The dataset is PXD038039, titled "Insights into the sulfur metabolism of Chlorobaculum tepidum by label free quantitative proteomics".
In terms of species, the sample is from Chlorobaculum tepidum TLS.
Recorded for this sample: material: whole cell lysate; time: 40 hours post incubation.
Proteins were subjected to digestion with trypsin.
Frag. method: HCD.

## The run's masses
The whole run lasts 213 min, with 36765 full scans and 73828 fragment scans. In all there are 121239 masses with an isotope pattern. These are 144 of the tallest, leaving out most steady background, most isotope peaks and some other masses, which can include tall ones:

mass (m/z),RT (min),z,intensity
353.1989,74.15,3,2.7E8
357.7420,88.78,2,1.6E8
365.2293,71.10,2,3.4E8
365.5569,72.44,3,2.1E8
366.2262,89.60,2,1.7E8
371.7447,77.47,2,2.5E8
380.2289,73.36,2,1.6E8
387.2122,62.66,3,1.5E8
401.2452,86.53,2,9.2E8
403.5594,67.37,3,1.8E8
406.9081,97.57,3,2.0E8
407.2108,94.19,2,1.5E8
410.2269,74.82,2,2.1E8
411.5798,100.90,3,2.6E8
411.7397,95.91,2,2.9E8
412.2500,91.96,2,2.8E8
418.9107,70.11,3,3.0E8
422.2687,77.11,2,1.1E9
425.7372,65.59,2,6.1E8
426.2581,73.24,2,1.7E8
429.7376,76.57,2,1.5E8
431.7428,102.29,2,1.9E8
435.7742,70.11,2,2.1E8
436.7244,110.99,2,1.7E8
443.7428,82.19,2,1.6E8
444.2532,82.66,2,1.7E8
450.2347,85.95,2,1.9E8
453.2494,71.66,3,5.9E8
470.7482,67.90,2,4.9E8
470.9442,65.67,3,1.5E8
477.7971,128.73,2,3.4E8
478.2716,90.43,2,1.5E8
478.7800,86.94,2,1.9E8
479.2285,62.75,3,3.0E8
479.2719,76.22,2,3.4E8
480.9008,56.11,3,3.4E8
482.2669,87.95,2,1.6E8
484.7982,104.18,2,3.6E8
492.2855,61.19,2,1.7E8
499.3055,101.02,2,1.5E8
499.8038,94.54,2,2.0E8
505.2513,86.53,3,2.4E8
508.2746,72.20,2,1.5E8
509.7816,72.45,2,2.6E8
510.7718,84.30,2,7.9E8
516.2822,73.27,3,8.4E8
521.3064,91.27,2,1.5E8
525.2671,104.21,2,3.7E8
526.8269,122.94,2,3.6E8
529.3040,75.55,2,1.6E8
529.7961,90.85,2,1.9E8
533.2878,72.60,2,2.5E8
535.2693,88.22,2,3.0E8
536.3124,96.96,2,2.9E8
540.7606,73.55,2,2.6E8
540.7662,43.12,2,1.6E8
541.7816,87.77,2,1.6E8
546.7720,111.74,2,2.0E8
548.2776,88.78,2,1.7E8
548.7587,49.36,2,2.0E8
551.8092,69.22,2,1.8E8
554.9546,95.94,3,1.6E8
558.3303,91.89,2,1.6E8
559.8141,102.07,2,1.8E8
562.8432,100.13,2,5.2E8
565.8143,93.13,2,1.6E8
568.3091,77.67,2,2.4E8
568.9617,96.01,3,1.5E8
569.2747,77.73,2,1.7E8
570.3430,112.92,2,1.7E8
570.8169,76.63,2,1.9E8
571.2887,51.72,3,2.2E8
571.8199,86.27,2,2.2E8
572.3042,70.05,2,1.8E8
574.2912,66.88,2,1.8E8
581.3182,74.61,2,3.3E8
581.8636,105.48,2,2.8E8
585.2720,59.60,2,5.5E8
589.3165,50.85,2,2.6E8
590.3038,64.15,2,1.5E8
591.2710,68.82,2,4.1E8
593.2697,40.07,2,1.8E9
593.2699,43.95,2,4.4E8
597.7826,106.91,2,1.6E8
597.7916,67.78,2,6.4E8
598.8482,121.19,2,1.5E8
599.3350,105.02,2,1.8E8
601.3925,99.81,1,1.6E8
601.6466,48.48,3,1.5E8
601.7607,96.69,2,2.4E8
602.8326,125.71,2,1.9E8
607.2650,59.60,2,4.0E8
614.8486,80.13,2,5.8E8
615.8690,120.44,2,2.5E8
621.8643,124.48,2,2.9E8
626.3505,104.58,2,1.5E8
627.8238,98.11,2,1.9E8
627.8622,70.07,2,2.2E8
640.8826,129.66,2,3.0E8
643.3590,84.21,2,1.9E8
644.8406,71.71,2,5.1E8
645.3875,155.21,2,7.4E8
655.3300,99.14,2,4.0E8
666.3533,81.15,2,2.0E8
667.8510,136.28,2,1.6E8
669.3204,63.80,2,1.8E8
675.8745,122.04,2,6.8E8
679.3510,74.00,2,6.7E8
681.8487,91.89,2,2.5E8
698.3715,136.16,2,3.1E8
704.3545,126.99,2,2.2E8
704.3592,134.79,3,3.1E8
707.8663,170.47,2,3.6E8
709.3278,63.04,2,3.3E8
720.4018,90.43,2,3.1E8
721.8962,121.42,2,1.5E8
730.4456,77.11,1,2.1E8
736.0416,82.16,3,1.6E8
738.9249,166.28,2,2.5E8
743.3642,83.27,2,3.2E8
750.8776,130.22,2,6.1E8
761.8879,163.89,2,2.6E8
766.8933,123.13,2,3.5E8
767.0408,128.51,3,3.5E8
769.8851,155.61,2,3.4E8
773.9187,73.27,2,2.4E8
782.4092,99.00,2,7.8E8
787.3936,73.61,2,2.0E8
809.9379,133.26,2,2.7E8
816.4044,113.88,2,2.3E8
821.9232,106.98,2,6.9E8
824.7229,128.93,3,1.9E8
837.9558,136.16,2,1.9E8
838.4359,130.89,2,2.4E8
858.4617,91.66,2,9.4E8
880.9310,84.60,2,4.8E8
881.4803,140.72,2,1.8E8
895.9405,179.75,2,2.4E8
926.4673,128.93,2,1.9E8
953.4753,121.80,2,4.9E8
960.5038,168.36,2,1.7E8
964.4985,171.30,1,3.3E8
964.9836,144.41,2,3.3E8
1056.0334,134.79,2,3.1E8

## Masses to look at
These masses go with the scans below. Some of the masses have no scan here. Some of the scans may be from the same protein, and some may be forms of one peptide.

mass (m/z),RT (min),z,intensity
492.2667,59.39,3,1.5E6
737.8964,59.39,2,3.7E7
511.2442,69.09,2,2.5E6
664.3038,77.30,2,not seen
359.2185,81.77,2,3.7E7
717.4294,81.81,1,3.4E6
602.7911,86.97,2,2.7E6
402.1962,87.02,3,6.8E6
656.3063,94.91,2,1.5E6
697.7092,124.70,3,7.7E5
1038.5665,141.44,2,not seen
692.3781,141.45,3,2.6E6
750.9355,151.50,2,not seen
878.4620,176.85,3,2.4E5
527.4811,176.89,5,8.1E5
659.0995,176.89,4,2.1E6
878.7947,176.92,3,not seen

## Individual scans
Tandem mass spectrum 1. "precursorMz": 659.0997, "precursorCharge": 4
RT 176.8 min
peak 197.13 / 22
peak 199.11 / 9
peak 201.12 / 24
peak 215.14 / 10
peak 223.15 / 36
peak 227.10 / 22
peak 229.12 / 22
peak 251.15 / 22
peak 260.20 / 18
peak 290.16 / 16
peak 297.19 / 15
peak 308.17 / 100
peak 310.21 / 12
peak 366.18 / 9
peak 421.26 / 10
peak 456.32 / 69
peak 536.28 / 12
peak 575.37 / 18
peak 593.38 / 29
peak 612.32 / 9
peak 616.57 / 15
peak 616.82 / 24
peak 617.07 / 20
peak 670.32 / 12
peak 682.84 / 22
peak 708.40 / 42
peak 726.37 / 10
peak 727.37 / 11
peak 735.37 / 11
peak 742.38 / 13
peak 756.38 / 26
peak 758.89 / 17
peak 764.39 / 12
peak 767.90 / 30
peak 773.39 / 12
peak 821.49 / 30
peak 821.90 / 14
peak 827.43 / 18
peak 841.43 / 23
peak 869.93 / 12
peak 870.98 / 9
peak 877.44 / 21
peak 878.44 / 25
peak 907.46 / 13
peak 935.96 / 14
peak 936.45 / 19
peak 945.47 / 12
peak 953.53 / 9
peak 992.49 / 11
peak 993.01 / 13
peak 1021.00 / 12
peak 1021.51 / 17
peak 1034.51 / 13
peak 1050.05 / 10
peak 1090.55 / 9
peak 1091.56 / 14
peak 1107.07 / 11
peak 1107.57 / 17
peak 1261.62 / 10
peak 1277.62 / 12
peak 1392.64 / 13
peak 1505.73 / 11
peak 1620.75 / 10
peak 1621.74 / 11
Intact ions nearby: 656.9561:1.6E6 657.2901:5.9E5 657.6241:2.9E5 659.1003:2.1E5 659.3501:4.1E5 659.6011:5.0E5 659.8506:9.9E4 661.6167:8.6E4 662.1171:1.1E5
Fragment assignments:
y2	260.20
y4	456.32
y5	593.38
y5^2	297.19
y6	708.40
y7	821.49
y15^2	870.98
y17^2	993.01
y19^2	1107.07
y21^4	616.57
b3	308.17
b4	421.26
b5	536.28
b7	764.39
b14^2	767.90
b15^2	841.43
b18^2	1021.00
b3-H2O	290.16
b14-H2O^2	758.89
int. PV	197.13
int. ID-CO	201.12
int. LT	215.14
int. HI-CO	223.15
int. ID	229.12
int. HI	251.15
int. PVI	310.21
int. HID	366.18
y21^4+i	616.82
y21^4+2i	617.07
b18^2+i	1021.51
y19^2+i	1107.57
Suggested sequence: AVHIDLDEVDRLTGFMIDHPVIK
ID confidence: 99%
Lower-ranked matches: n/a
From: Aldehyde dehydrogenase family protein (CT1573, Q8KC53)

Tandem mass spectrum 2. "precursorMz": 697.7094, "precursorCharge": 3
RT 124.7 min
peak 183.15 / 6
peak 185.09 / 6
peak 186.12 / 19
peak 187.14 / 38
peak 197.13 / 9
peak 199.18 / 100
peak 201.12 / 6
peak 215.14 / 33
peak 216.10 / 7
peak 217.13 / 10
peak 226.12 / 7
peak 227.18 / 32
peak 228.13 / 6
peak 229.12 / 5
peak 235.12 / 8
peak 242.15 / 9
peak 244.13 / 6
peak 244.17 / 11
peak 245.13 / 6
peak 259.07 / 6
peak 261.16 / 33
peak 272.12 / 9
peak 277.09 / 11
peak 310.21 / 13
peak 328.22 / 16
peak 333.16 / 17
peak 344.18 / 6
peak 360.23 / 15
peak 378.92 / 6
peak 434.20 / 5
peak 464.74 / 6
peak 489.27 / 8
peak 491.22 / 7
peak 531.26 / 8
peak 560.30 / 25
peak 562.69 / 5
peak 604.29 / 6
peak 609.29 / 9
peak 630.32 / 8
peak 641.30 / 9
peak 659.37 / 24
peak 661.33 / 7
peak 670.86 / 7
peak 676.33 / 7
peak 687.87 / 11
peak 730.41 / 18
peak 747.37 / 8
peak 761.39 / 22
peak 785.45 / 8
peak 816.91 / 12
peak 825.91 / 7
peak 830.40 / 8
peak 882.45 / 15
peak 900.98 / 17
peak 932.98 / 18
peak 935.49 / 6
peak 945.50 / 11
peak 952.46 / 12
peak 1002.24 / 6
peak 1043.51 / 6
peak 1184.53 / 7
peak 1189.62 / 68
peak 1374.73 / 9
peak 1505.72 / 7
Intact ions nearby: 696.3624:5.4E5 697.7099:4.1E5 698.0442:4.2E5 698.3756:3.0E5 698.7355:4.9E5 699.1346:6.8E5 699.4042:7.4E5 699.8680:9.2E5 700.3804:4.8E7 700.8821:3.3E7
Fragment assignments:
y2	261.16
y3	360.23
y4	489.27
y5	560.30
y6	659.37
y7	730.41
y9	945.50
y11	1189.62
y13	1374.73
y13^2	687.87
y14^2	761.39
y15^2	825.91
y16^2	882.45
y17^2	932.98
b2	227.18
b3	328.22
y2-NH3	244.13
y9-NH3^2	464.74
y15-H2O^2	816.91
y17-CH4SO^2	900.98
b3-H2O	310.21
a2	199.18
int. GK	186.12
int. IT-CO	187.14
int. IT-H2O	197.13
int. EV-CO	201.12
int. IT	215.14
int. SQ	216.10
int. PF-CO	217.13
int. EV	229.12
int. AVA	242.15
int. PF	245.13
int. EM(+15.99)-H2O	259.07
int. EM(+15.99)	277.09
int. M(+15.99)GK	333.16
int. TLE	344.18
int. FSQA	434.20
int. TLEM(+15.99)	491.22
int. PFSQAV	630.32
Suggested sequence: IITLEM(+15.99)GKPFSQAVAEVNK
ID confidence: 99%
Lower-ranked matches: n/a
From: Aldehyde dehydrogenase family protein (CT1573, Q8KC53)

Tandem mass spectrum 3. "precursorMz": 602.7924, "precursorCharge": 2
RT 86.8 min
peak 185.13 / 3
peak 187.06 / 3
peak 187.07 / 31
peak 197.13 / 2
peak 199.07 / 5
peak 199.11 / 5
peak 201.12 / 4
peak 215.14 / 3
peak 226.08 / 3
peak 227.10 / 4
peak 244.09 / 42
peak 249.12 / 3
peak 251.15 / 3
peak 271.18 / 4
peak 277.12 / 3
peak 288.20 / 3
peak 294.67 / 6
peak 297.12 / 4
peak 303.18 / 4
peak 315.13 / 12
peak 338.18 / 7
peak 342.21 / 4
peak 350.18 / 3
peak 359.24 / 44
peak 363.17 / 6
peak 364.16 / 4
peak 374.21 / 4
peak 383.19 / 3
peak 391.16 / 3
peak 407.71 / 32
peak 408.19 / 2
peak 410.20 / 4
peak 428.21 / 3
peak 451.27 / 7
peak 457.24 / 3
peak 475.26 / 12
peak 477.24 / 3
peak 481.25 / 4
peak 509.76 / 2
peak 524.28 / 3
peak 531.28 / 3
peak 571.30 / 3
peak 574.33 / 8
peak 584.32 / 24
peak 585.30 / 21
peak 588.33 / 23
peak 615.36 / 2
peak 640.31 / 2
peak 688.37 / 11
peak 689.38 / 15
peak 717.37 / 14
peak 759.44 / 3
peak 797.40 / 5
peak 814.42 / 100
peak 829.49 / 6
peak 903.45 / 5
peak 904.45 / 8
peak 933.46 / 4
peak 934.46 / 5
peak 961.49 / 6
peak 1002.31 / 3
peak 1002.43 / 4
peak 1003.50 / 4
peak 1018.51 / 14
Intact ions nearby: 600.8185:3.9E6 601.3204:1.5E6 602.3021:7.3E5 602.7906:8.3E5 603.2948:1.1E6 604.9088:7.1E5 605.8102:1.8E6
Fragment assignments:
y2	338.18
y3	451.27
y4	588.33
y5	717.37
y6	814.42
y6^2	407.71
y7	961.49
y7^2	481.25
y8	1018.51
y8^2	509.76
b2	187.07
b3	244.09
b4	391.16
y4-NH3	571.30
y5-H2O^2	350.18
y6-NH3	797.40
b3-H2O	226.08
a4	363.17
int. PE-CO	199.11
int. PE	227.10
int. HL	251.15
int. PEH	364.16
int. PEHLY	640.31
Suggested sequence: DAGFPEHLYR
ID confidence: 99%
Lower-ranked matches: n/a
From: Aldehyde dehydrogenase family protein (CT1573, Q8KC53)

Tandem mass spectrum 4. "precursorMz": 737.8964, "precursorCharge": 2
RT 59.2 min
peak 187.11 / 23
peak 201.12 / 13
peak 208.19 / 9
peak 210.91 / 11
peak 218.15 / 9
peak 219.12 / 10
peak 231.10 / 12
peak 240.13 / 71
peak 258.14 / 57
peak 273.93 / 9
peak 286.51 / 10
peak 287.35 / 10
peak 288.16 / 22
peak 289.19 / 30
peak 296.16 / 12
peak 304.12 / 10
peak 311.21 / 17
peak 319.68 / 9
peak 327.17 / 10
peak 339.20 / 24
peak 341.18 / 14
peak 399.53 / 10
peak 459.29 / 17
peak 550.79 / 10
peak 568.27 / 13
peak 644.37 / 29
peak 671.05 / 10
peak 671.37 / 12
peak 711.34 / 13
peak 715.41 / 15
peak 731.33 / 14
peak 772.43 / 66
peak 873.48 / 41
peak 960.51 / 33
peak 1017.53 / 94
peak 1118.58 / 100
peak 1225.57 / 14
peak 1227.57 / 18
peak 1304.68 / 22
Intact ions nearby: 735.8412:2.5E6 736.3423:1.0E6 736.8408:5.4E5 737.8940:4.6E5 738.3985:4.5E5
Fragment assignments:
y2	218.15
y3	289.19
y5	459.29
y7	644.37
y8	715.41
y9	772.43
y10	873.48
y11	960.51
y12	1017.53
y13	1118.58
y15	1304.68
b3	258.14
y2-NH3	201.12
y13-H2O^2	550.79
b3-H2O	240.13
b4-H2O	339.20
int. VS	187.11
int. SVT	288.16
Suggested sequence: AVSVTGSTGAGQAVAAK
ID confidence: 99%
Lower-ranked matches: n/a
From: Aldehyde dehydrogenase family protein (CT1573, Q8KC53)

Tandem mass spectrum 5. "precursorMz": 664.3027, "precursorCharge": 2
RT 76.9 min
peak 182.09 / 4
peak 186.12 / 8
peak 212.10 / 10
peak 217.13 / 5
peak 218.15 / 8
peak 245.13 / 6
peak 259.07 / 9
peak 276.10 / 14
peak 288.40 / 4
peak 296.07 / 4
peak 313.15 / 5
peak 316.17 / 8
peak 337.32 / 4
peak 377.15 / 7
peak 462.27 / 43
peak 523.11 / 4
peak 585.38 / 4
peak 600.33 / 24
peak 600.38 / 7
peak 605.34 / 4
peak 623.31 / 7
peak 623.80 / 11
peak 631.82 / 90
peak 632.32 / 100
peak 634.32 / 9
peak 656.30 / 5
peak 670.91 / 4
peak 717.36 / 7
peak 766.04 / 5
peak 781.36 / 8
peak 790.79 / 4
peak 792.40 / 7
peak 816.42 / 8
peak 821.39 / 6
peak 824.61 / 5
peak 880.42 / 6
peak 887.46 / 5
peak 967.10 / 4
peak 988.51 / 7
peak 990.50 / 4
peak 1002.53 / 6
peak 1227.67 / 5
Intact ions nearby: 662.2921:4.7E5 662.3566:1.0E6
Fragment assignments:
y2	218.15
y4	462.27
y6	634.32
y7	781.36
y8	880.42
b2	276.10
b3	377.15
y7-CH4SO	717.36
y8-CH4SO	816.42
y9-CH4SO	887.46
y10-CH4SO	988.51
b2-CH4SO	212.10
b2-NH3	259.07
b3-CH4SO	313.15
int. PFA	316.17
Suggested sequence: M(+15.99)QTAVM(+15.99)GDPFAK
ID confidence: 99%
Lower-ranked matches: n/a
From: Aldehyde dehydrogenase family protein (CT1573, Q8KC53)

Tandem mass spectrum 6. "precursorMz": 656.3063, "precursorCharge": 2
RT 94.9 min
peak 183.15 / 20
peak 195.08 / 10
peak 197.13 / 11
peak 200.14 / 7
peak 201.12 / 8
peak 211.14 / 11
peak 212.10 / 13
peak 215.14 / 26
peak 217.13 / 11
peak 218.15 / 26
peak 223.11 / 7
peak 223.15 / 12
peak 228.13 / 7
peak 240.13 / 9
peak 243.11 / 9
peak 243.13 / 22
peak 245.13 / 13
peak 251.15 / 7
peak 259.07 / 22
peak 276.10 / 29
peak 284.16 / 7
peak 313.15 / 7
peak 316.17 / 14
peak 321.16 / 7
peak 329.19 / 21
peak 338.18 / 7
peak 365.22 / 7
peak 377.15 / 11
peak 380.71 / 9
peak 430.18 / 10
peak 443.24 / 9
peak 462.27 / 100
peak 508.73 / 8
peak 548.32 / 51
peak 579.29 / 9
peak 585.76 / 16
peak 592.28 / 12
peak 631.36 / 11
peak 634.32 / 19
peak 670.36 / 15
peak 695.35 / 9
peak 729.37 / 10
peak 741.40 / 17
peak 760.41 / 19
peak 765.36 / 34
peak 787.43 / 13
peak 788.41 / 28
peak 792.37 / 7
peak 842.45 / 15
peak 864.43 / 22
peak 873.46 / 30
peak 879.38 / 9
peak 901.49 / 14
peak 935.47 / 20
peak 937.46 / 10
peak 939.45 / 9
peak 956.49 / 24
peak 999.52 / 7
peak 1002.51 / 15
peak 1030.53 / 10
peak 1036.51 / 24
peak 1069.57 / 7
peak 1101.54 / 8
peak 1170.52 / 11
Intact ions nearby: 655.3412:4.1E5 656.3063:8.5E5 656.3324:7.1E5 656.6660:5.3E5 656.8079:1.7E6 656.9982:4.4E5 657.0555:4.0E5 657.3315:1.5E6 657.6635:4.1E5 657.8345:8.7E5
Relative to scan 5, the neutral mass is about 15.99 Da lighter. Shared peaks include scan 5's b2, b3, y2, y4 and y6. Moved by the same mass: scan 5's y7 to 765.36, y8 to 864.43.
Fragment assignments:
y2	218.15
y3	365.22
y4	462.27
y6	634.32
y7	765.36
y8	864.43
y9	935.47
y10	1036.51
b2	276.10
b3	377.15
y2-H2O	200.14
y2-NH3	201.12
b2-CH4SO	212.10
b2-NH3	259.07
b3-CH4SO	313.15
b4-H2O	430.18
int. PFA	316.17
Suggested sequence: M(+15.99)QTAVMGDPFAK
ID confidence: 99%
Lower-ranked matches: n/a
From: Aldehyde dehydrogenase family protein (CT1573, Q8KC53)
Another precursor seems to contribute: SGYQRPVIEGGQM(+15.99)PIYR/3 at m/z 656.33, with y2 338.18, y4 548.32, b5 592.28, y5 695.35, b7 788.41, b8 901.49, y8 937.46, b9 1030.53

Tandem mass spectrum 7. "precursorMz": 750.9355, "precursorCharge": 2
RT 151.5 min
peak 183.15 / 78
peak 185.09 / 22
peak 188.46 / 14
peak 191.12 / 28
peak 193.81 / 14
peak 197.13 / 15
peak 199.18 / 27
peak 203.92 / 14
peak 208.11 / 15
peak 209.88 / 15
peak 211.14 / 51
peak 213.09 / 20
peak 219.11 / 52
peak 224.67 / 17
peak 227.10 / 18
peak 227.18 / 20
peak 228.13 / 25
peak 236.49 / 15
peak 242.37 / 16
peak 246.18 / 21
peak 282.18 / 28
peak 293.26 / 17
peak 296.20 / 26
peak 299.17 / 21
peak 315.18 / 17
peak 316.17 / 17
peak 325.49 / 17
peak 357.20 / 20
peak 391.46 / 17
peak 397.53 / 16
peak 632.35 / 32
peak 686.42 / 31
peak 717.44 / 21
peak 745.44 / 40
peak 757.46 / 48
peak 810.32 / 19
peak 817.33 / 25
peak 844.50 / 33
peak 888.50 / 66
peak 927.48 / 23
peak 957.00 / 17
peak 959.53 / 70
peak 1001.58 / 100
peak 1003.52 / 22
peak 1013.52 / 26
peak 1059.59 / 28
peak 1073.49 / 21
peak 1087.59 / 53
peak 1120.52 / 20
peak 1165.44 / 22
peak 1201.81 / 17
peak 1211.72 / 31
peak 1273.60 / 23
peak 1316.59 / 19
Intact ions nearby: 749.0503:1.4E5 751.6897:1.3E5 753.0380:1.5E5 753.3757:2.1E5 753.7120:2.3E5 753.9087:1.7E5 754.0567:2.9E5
Fragment assignments:
y2	246.18
y7	686.42
y8	757.46
y9	888.50
y10	1001.58
y12	1211.72
b2	219.11
a2	191.12
int. API	282.18
int. LMA	316.17
Suggested sequence: FAAPILMAGNGIVVK
ID confidence: 99%
Lower-ranked matches: n/a
From: Aldehyde dehydrogenase family protein (CT1573, Q8KC53)

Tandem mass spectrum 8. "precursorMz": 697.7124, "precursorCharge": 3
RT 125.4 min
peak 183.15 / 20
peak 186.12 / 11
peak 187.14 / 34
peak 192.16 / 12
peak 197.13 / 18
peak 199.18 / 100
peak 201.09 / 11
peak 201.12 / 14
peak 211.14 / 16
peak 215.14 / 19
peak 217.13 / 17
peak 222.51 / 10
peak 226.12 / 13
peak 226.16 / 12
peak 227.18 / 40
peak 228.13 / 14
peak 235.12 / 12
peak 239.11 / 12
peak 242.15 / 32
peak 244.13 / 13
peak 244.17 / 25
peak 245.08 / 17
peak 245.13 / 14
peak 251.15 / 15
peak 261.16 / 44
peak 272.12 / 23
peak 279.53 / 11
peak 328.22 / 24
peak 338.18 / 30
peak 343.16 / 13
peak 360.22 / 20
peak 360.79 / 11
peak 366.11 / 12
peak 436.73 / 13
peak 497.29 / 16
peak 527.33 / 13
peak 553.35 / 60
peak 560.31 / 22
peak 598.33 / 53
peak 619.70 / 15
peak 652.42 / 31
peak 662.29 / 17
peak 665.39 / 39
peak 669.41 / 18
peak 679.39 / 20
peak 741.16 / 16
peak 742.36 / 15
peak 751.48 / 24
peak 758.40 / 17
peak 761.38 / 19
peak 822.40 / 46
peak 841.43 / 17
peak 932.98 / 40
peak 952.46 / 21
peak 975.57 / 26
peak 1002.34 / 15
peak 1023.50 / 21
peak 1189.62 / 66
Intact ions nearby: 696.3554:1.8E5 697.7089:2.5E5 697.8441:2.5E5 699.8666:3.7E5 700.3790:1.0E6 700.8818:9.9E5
The same precursor as scan 2. Recurring here: that scan's b2, b3, y2, y3, y5, y11 and y17^2.
Fragment assignments:
y2	261.16
y3	360.22
y5	560.31
y11	1189.62
y17^2	932.98
b2	227.18
b3	328.22
y2-NH3	244.13
a2	199.18
int. AVA	242.15
int. EVN	343.16
Suggested sequence: IITLEM(+15.99)GKPFSQAVAEVNK
ID confidence: 90%
Lower-ranked matches: n/a
From: Aldehyde dehydrogenase family protein (CT1573, Q8KC53)

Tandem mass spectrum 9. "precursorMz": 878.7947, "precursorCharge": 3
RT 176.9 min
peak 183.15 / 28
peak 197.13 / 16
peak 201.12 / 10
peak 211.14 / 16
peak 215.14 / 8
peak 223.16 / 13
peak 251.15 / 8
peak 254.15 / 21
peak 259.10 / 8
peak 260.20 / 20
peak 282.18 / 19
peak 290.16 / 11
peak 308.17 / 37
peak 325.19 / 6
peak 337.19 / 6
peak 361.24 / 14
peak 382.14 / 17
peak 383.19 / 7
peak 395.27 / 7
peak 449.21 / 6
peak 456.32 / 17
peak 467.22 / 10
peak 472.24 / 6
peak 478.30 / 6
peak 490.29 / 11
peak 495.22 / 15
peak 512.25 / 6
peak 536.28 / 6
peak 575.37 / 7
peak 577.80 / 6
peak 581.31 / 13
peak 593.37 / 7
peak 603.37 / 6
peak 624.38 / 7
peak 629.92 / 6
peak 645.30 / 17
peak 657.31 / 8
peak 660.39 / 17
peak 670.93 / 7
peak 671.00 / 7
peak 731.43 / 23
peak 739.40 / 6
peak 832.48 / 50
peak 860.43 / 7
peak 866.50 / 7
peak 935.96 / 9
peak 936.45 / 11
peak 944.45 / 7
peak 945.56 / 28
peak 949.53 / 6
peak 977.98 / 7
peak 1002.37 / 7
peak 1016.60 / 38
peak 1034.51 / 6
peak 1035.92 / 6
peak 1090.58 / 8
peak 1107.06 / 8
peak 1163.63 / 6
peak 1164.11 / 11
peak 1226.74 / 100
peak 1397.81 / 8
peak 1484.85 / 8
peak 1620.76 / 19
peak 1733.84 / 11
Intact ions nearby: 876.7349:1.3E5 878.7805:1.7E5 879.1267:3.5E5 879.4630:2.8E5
Fragment assignments:
y2	260.20
y4	456.32
y5	593.37
y19^2	1107.06
y20^2	1163.63
b3	308.17
b5	536.28
b6^2	325.19
b13^2	739.40
b3-H2O	290.16
Suggested sequence: AVHIDLDEVDRLTGFMIDHPVIK at M+1
ID confidence: 90%
Lower-ranked matches: n/a
From: Aldehyde dehydrogenase family protein (CT1573, Q8KC53)

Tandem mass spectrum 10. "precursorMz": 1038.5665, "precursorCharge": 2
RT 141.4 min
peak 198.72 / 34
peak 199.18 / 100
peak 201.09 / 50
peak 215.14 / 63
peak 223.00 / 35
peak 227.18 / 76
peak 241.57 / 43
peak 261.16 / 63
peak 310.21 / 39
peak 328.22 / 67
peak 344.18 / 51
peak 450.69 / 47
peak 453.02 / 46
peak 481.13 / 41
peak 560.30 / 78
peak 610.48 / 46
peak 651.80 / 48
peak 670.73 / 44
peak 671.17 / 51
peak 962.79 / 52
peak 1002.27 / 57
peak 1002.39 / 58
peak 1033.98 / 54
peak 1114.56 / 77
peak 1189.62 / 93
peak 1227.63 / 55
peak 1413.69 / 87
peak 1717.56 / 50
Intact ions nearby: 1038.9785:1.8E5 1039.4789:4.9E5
Fragment assignments:
y2	261.16
y5	560.30
y11	1189.62
b2	227.18
b3	328.22
b3-H2O	310.21
a2	199.18
int. TLE	344.18
Suggested sequence: IITLEMGKPFSQAVAEVNK at M+1
ID confidence: 90%
Lower-ranked matches: n/a
From: Aldehyde dehydrogenase family protein (CT1573, Q8KC53)

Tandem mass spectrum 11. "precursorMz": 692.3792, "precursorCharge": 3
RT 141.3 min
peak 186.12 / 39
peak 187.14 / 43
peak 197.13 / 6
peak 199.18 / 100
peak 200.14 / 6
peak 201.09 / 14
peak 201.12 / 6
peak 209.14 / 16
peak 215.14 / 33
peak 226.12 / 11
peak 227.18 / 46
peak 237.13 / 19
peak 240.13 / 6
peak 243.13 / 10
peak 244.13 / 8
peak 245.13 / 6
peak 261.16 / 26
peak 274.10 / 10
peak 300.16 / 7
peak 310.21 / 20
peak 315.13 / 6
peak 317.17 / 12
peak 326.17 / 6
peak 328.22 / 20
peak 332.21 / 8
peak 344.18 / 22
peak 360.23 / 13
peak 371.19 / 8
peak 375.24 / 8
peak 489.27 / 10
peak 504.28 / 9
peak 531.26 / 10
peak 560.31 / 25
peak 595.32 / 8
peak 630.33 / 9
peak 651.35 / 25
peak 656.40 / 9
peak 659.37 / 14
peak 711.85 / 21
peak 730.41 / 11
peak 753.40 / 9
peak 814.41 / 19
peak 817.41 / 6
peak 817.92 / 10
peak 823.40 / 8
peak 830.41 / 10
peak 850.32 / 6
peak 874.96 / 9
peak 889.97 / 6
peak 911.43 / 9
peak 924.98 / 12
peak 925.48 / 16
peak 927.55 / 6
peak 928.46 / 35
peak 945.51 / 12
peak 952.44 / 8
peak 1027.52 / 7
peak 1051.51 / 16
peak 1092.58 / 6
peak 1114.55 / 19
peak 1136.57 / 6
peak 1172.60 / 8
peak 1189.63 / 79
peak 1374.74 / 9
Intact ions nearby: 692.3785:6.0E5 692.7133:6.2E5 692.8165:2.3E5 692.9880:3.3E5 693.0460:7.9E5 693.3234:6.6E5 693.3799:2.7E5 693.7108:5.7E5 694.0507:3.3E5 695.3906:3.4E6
Compared with scan 2, this peptide measures about 15.99 Da lighter. The peaks in common include that scan's y3, y4, y5, y6, y7, y9, y11 and y13. Shifted by that mass, divided by the ion's charge: scan 2's y14^2 to 753.40, y15^2 to 817.92, y17^2 to 924.98.
Fragment assignments:
y2	261.16
y3	360.23
y4	489.27
y5	560.31
y6	659.37
y7	730.41
y9	945.51
y10	1092.58
y11	1189.63
y11^2	595.32
y13	1374.74
y14^2	753.40
y15^2	817.92
y17^2	924.98
b2	227.18
b3	328.22
y2-NH3	244.13
y11-NH3	1172.60
b3-H2O	310.21
a2	199.18
int. GK	186.12
int. IT-CO	187.14
int. IT-H2O	197.13
int. AE	201.09
int. IT	215.14
int. LE	243.13
int. PF	245.13
int. VAE	300.16
int. MGK	317.17
int. TLE-H2O	326.17
int. TLE	344.18
int. AVAE	371.19
int. PFSQA	531.26
int. PFSQAV	630.33
y17^2+i	925.48
Suggested sequence: IITLEMGKPFSQAVAEVNK
ID confidence: 99%
Lower-ranked matches: n/a
From: Aldehyde dehydrogenase family protein (CT1573, Q8KC53)

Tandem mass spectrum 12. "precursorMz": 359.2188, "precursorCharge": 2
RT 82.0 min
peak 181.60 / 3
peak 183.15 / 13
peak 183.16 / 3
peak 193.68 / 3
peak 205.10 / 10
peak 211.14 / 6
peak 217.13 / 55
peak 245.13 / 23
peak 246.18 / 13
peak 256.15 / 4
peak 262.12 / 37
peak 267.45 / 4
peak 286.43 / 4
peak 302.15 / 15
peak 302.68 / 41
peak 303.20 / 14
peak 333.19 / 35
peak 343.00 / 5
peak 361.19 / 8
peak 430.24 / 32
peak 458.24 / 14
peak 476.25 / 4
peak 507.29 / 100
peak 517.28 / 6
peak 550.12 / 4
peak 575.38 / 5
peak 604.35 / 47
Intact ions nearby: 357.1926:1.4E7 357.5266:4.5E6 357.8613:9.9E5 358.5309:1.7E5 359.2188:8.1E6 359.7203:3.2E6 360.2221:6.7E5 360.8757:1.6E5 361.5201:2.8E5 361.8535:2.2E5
Fragment assignments:
y2	246.18
y3	303.20
y5	507.29
y6	604.35
y6^2	302.68
b2	211.14
a2	183.15
int. FG	205.10
int. PF-CO	217.13
int. PF	245.13
int. FGG	262.12
int. PFG	302.15
int. FGGV	361.19
int. PFGGV	458.24
Suggested sequence: LPFGGVK
ID confidence: 90%
Lower-ranked matches: n/a
From: Aldehyde dehydrogenase family protein (CT1573, Q8KC53)

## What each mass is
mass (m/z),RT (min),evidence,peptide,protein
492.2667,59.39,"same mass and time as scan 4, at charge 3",AVSVTGSTGAGQAVAAK,Aldehyde dehydrogenase family protein (Q8KC53)
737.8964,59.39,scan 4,AVSVTGSTGAGQAVAAK,Aldehyde dehydrogenase family protein (Q8KC53)
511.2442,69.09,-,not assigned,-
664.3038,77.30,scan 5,M(+15.99)QTAVM(+15.99)GDPFAK,Aldehyde dehydrogenase family protein (Q8KC53)
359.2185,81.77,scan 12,LPFGGVK,Aldehyde dehydrogenase family protein (Q8KC53)
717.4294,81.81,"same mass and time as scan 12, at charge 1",LPFGGVK,Aldehyde dehydrogenase family protein (Q8KC53)
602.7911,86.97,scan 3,DAGFPEHLYR,Aldehyde dehydrogenase family protein (Q8KC53)
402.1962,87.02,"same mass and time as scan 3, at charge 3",DAGFPEHLYR,Aldehyde dehydrogenase family protein (Q8KC53)
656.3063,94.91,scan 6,M(+15.99)QTAVMGDPFAK,Aldehyde dehydrogenase family protein (Q8KC53)
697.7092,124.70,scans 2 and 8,IITLEM(+15.99)GKPFSQAVAEVNK,Aldehyde dehydrogenase family protein (Q8KC53)
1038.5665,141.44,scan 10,IITLEMGKPFSQAVAEVNK at M+1,Aldehyde dehydrogenase family protein (Q8KC53)
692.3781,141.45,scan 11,IITLEMGKPFSQAVAEVNK,Aldehyde dehydrogenase family protein (Q8KC53)
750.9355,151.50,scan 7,FAAPILMAGNGIVVK,Aldehyde dehydrogenase family protein (Q8KC53)
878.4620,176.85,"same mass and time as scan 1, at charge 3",AVHIDLDEVDRLTGFMIDHPVIK,Aldehyde dehydrogenase family protein (Q8KC53)
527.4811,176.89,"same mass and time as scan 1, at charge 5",AVHIDLDEVDRLTGFMIDHPVIK,Aldehyde dehydrogenase family protein (Q8KC53)
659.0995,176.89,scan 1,AVHIDLDEVDRLTGFMIDHPVIK,Aldehyde dehydrogenase family protein (Q8KC53)
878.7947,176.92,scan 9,AVHIDLDEVDRLTGFMIDHPVIK at M+1,Aldehyde dehydrogenase family protein (Q8KC53)

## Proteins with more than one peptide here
- Scans 1, 2, 3, 4, 5, 6, 7, 8, 9, 10, 11 and 12: 7 peptides of Aldehyde dehydrogenase family protein (CT1573, Q8KC53). These scans cover residues 67-85, 139-153, 171-220, 289-300 and 426-432 of its 457 residues.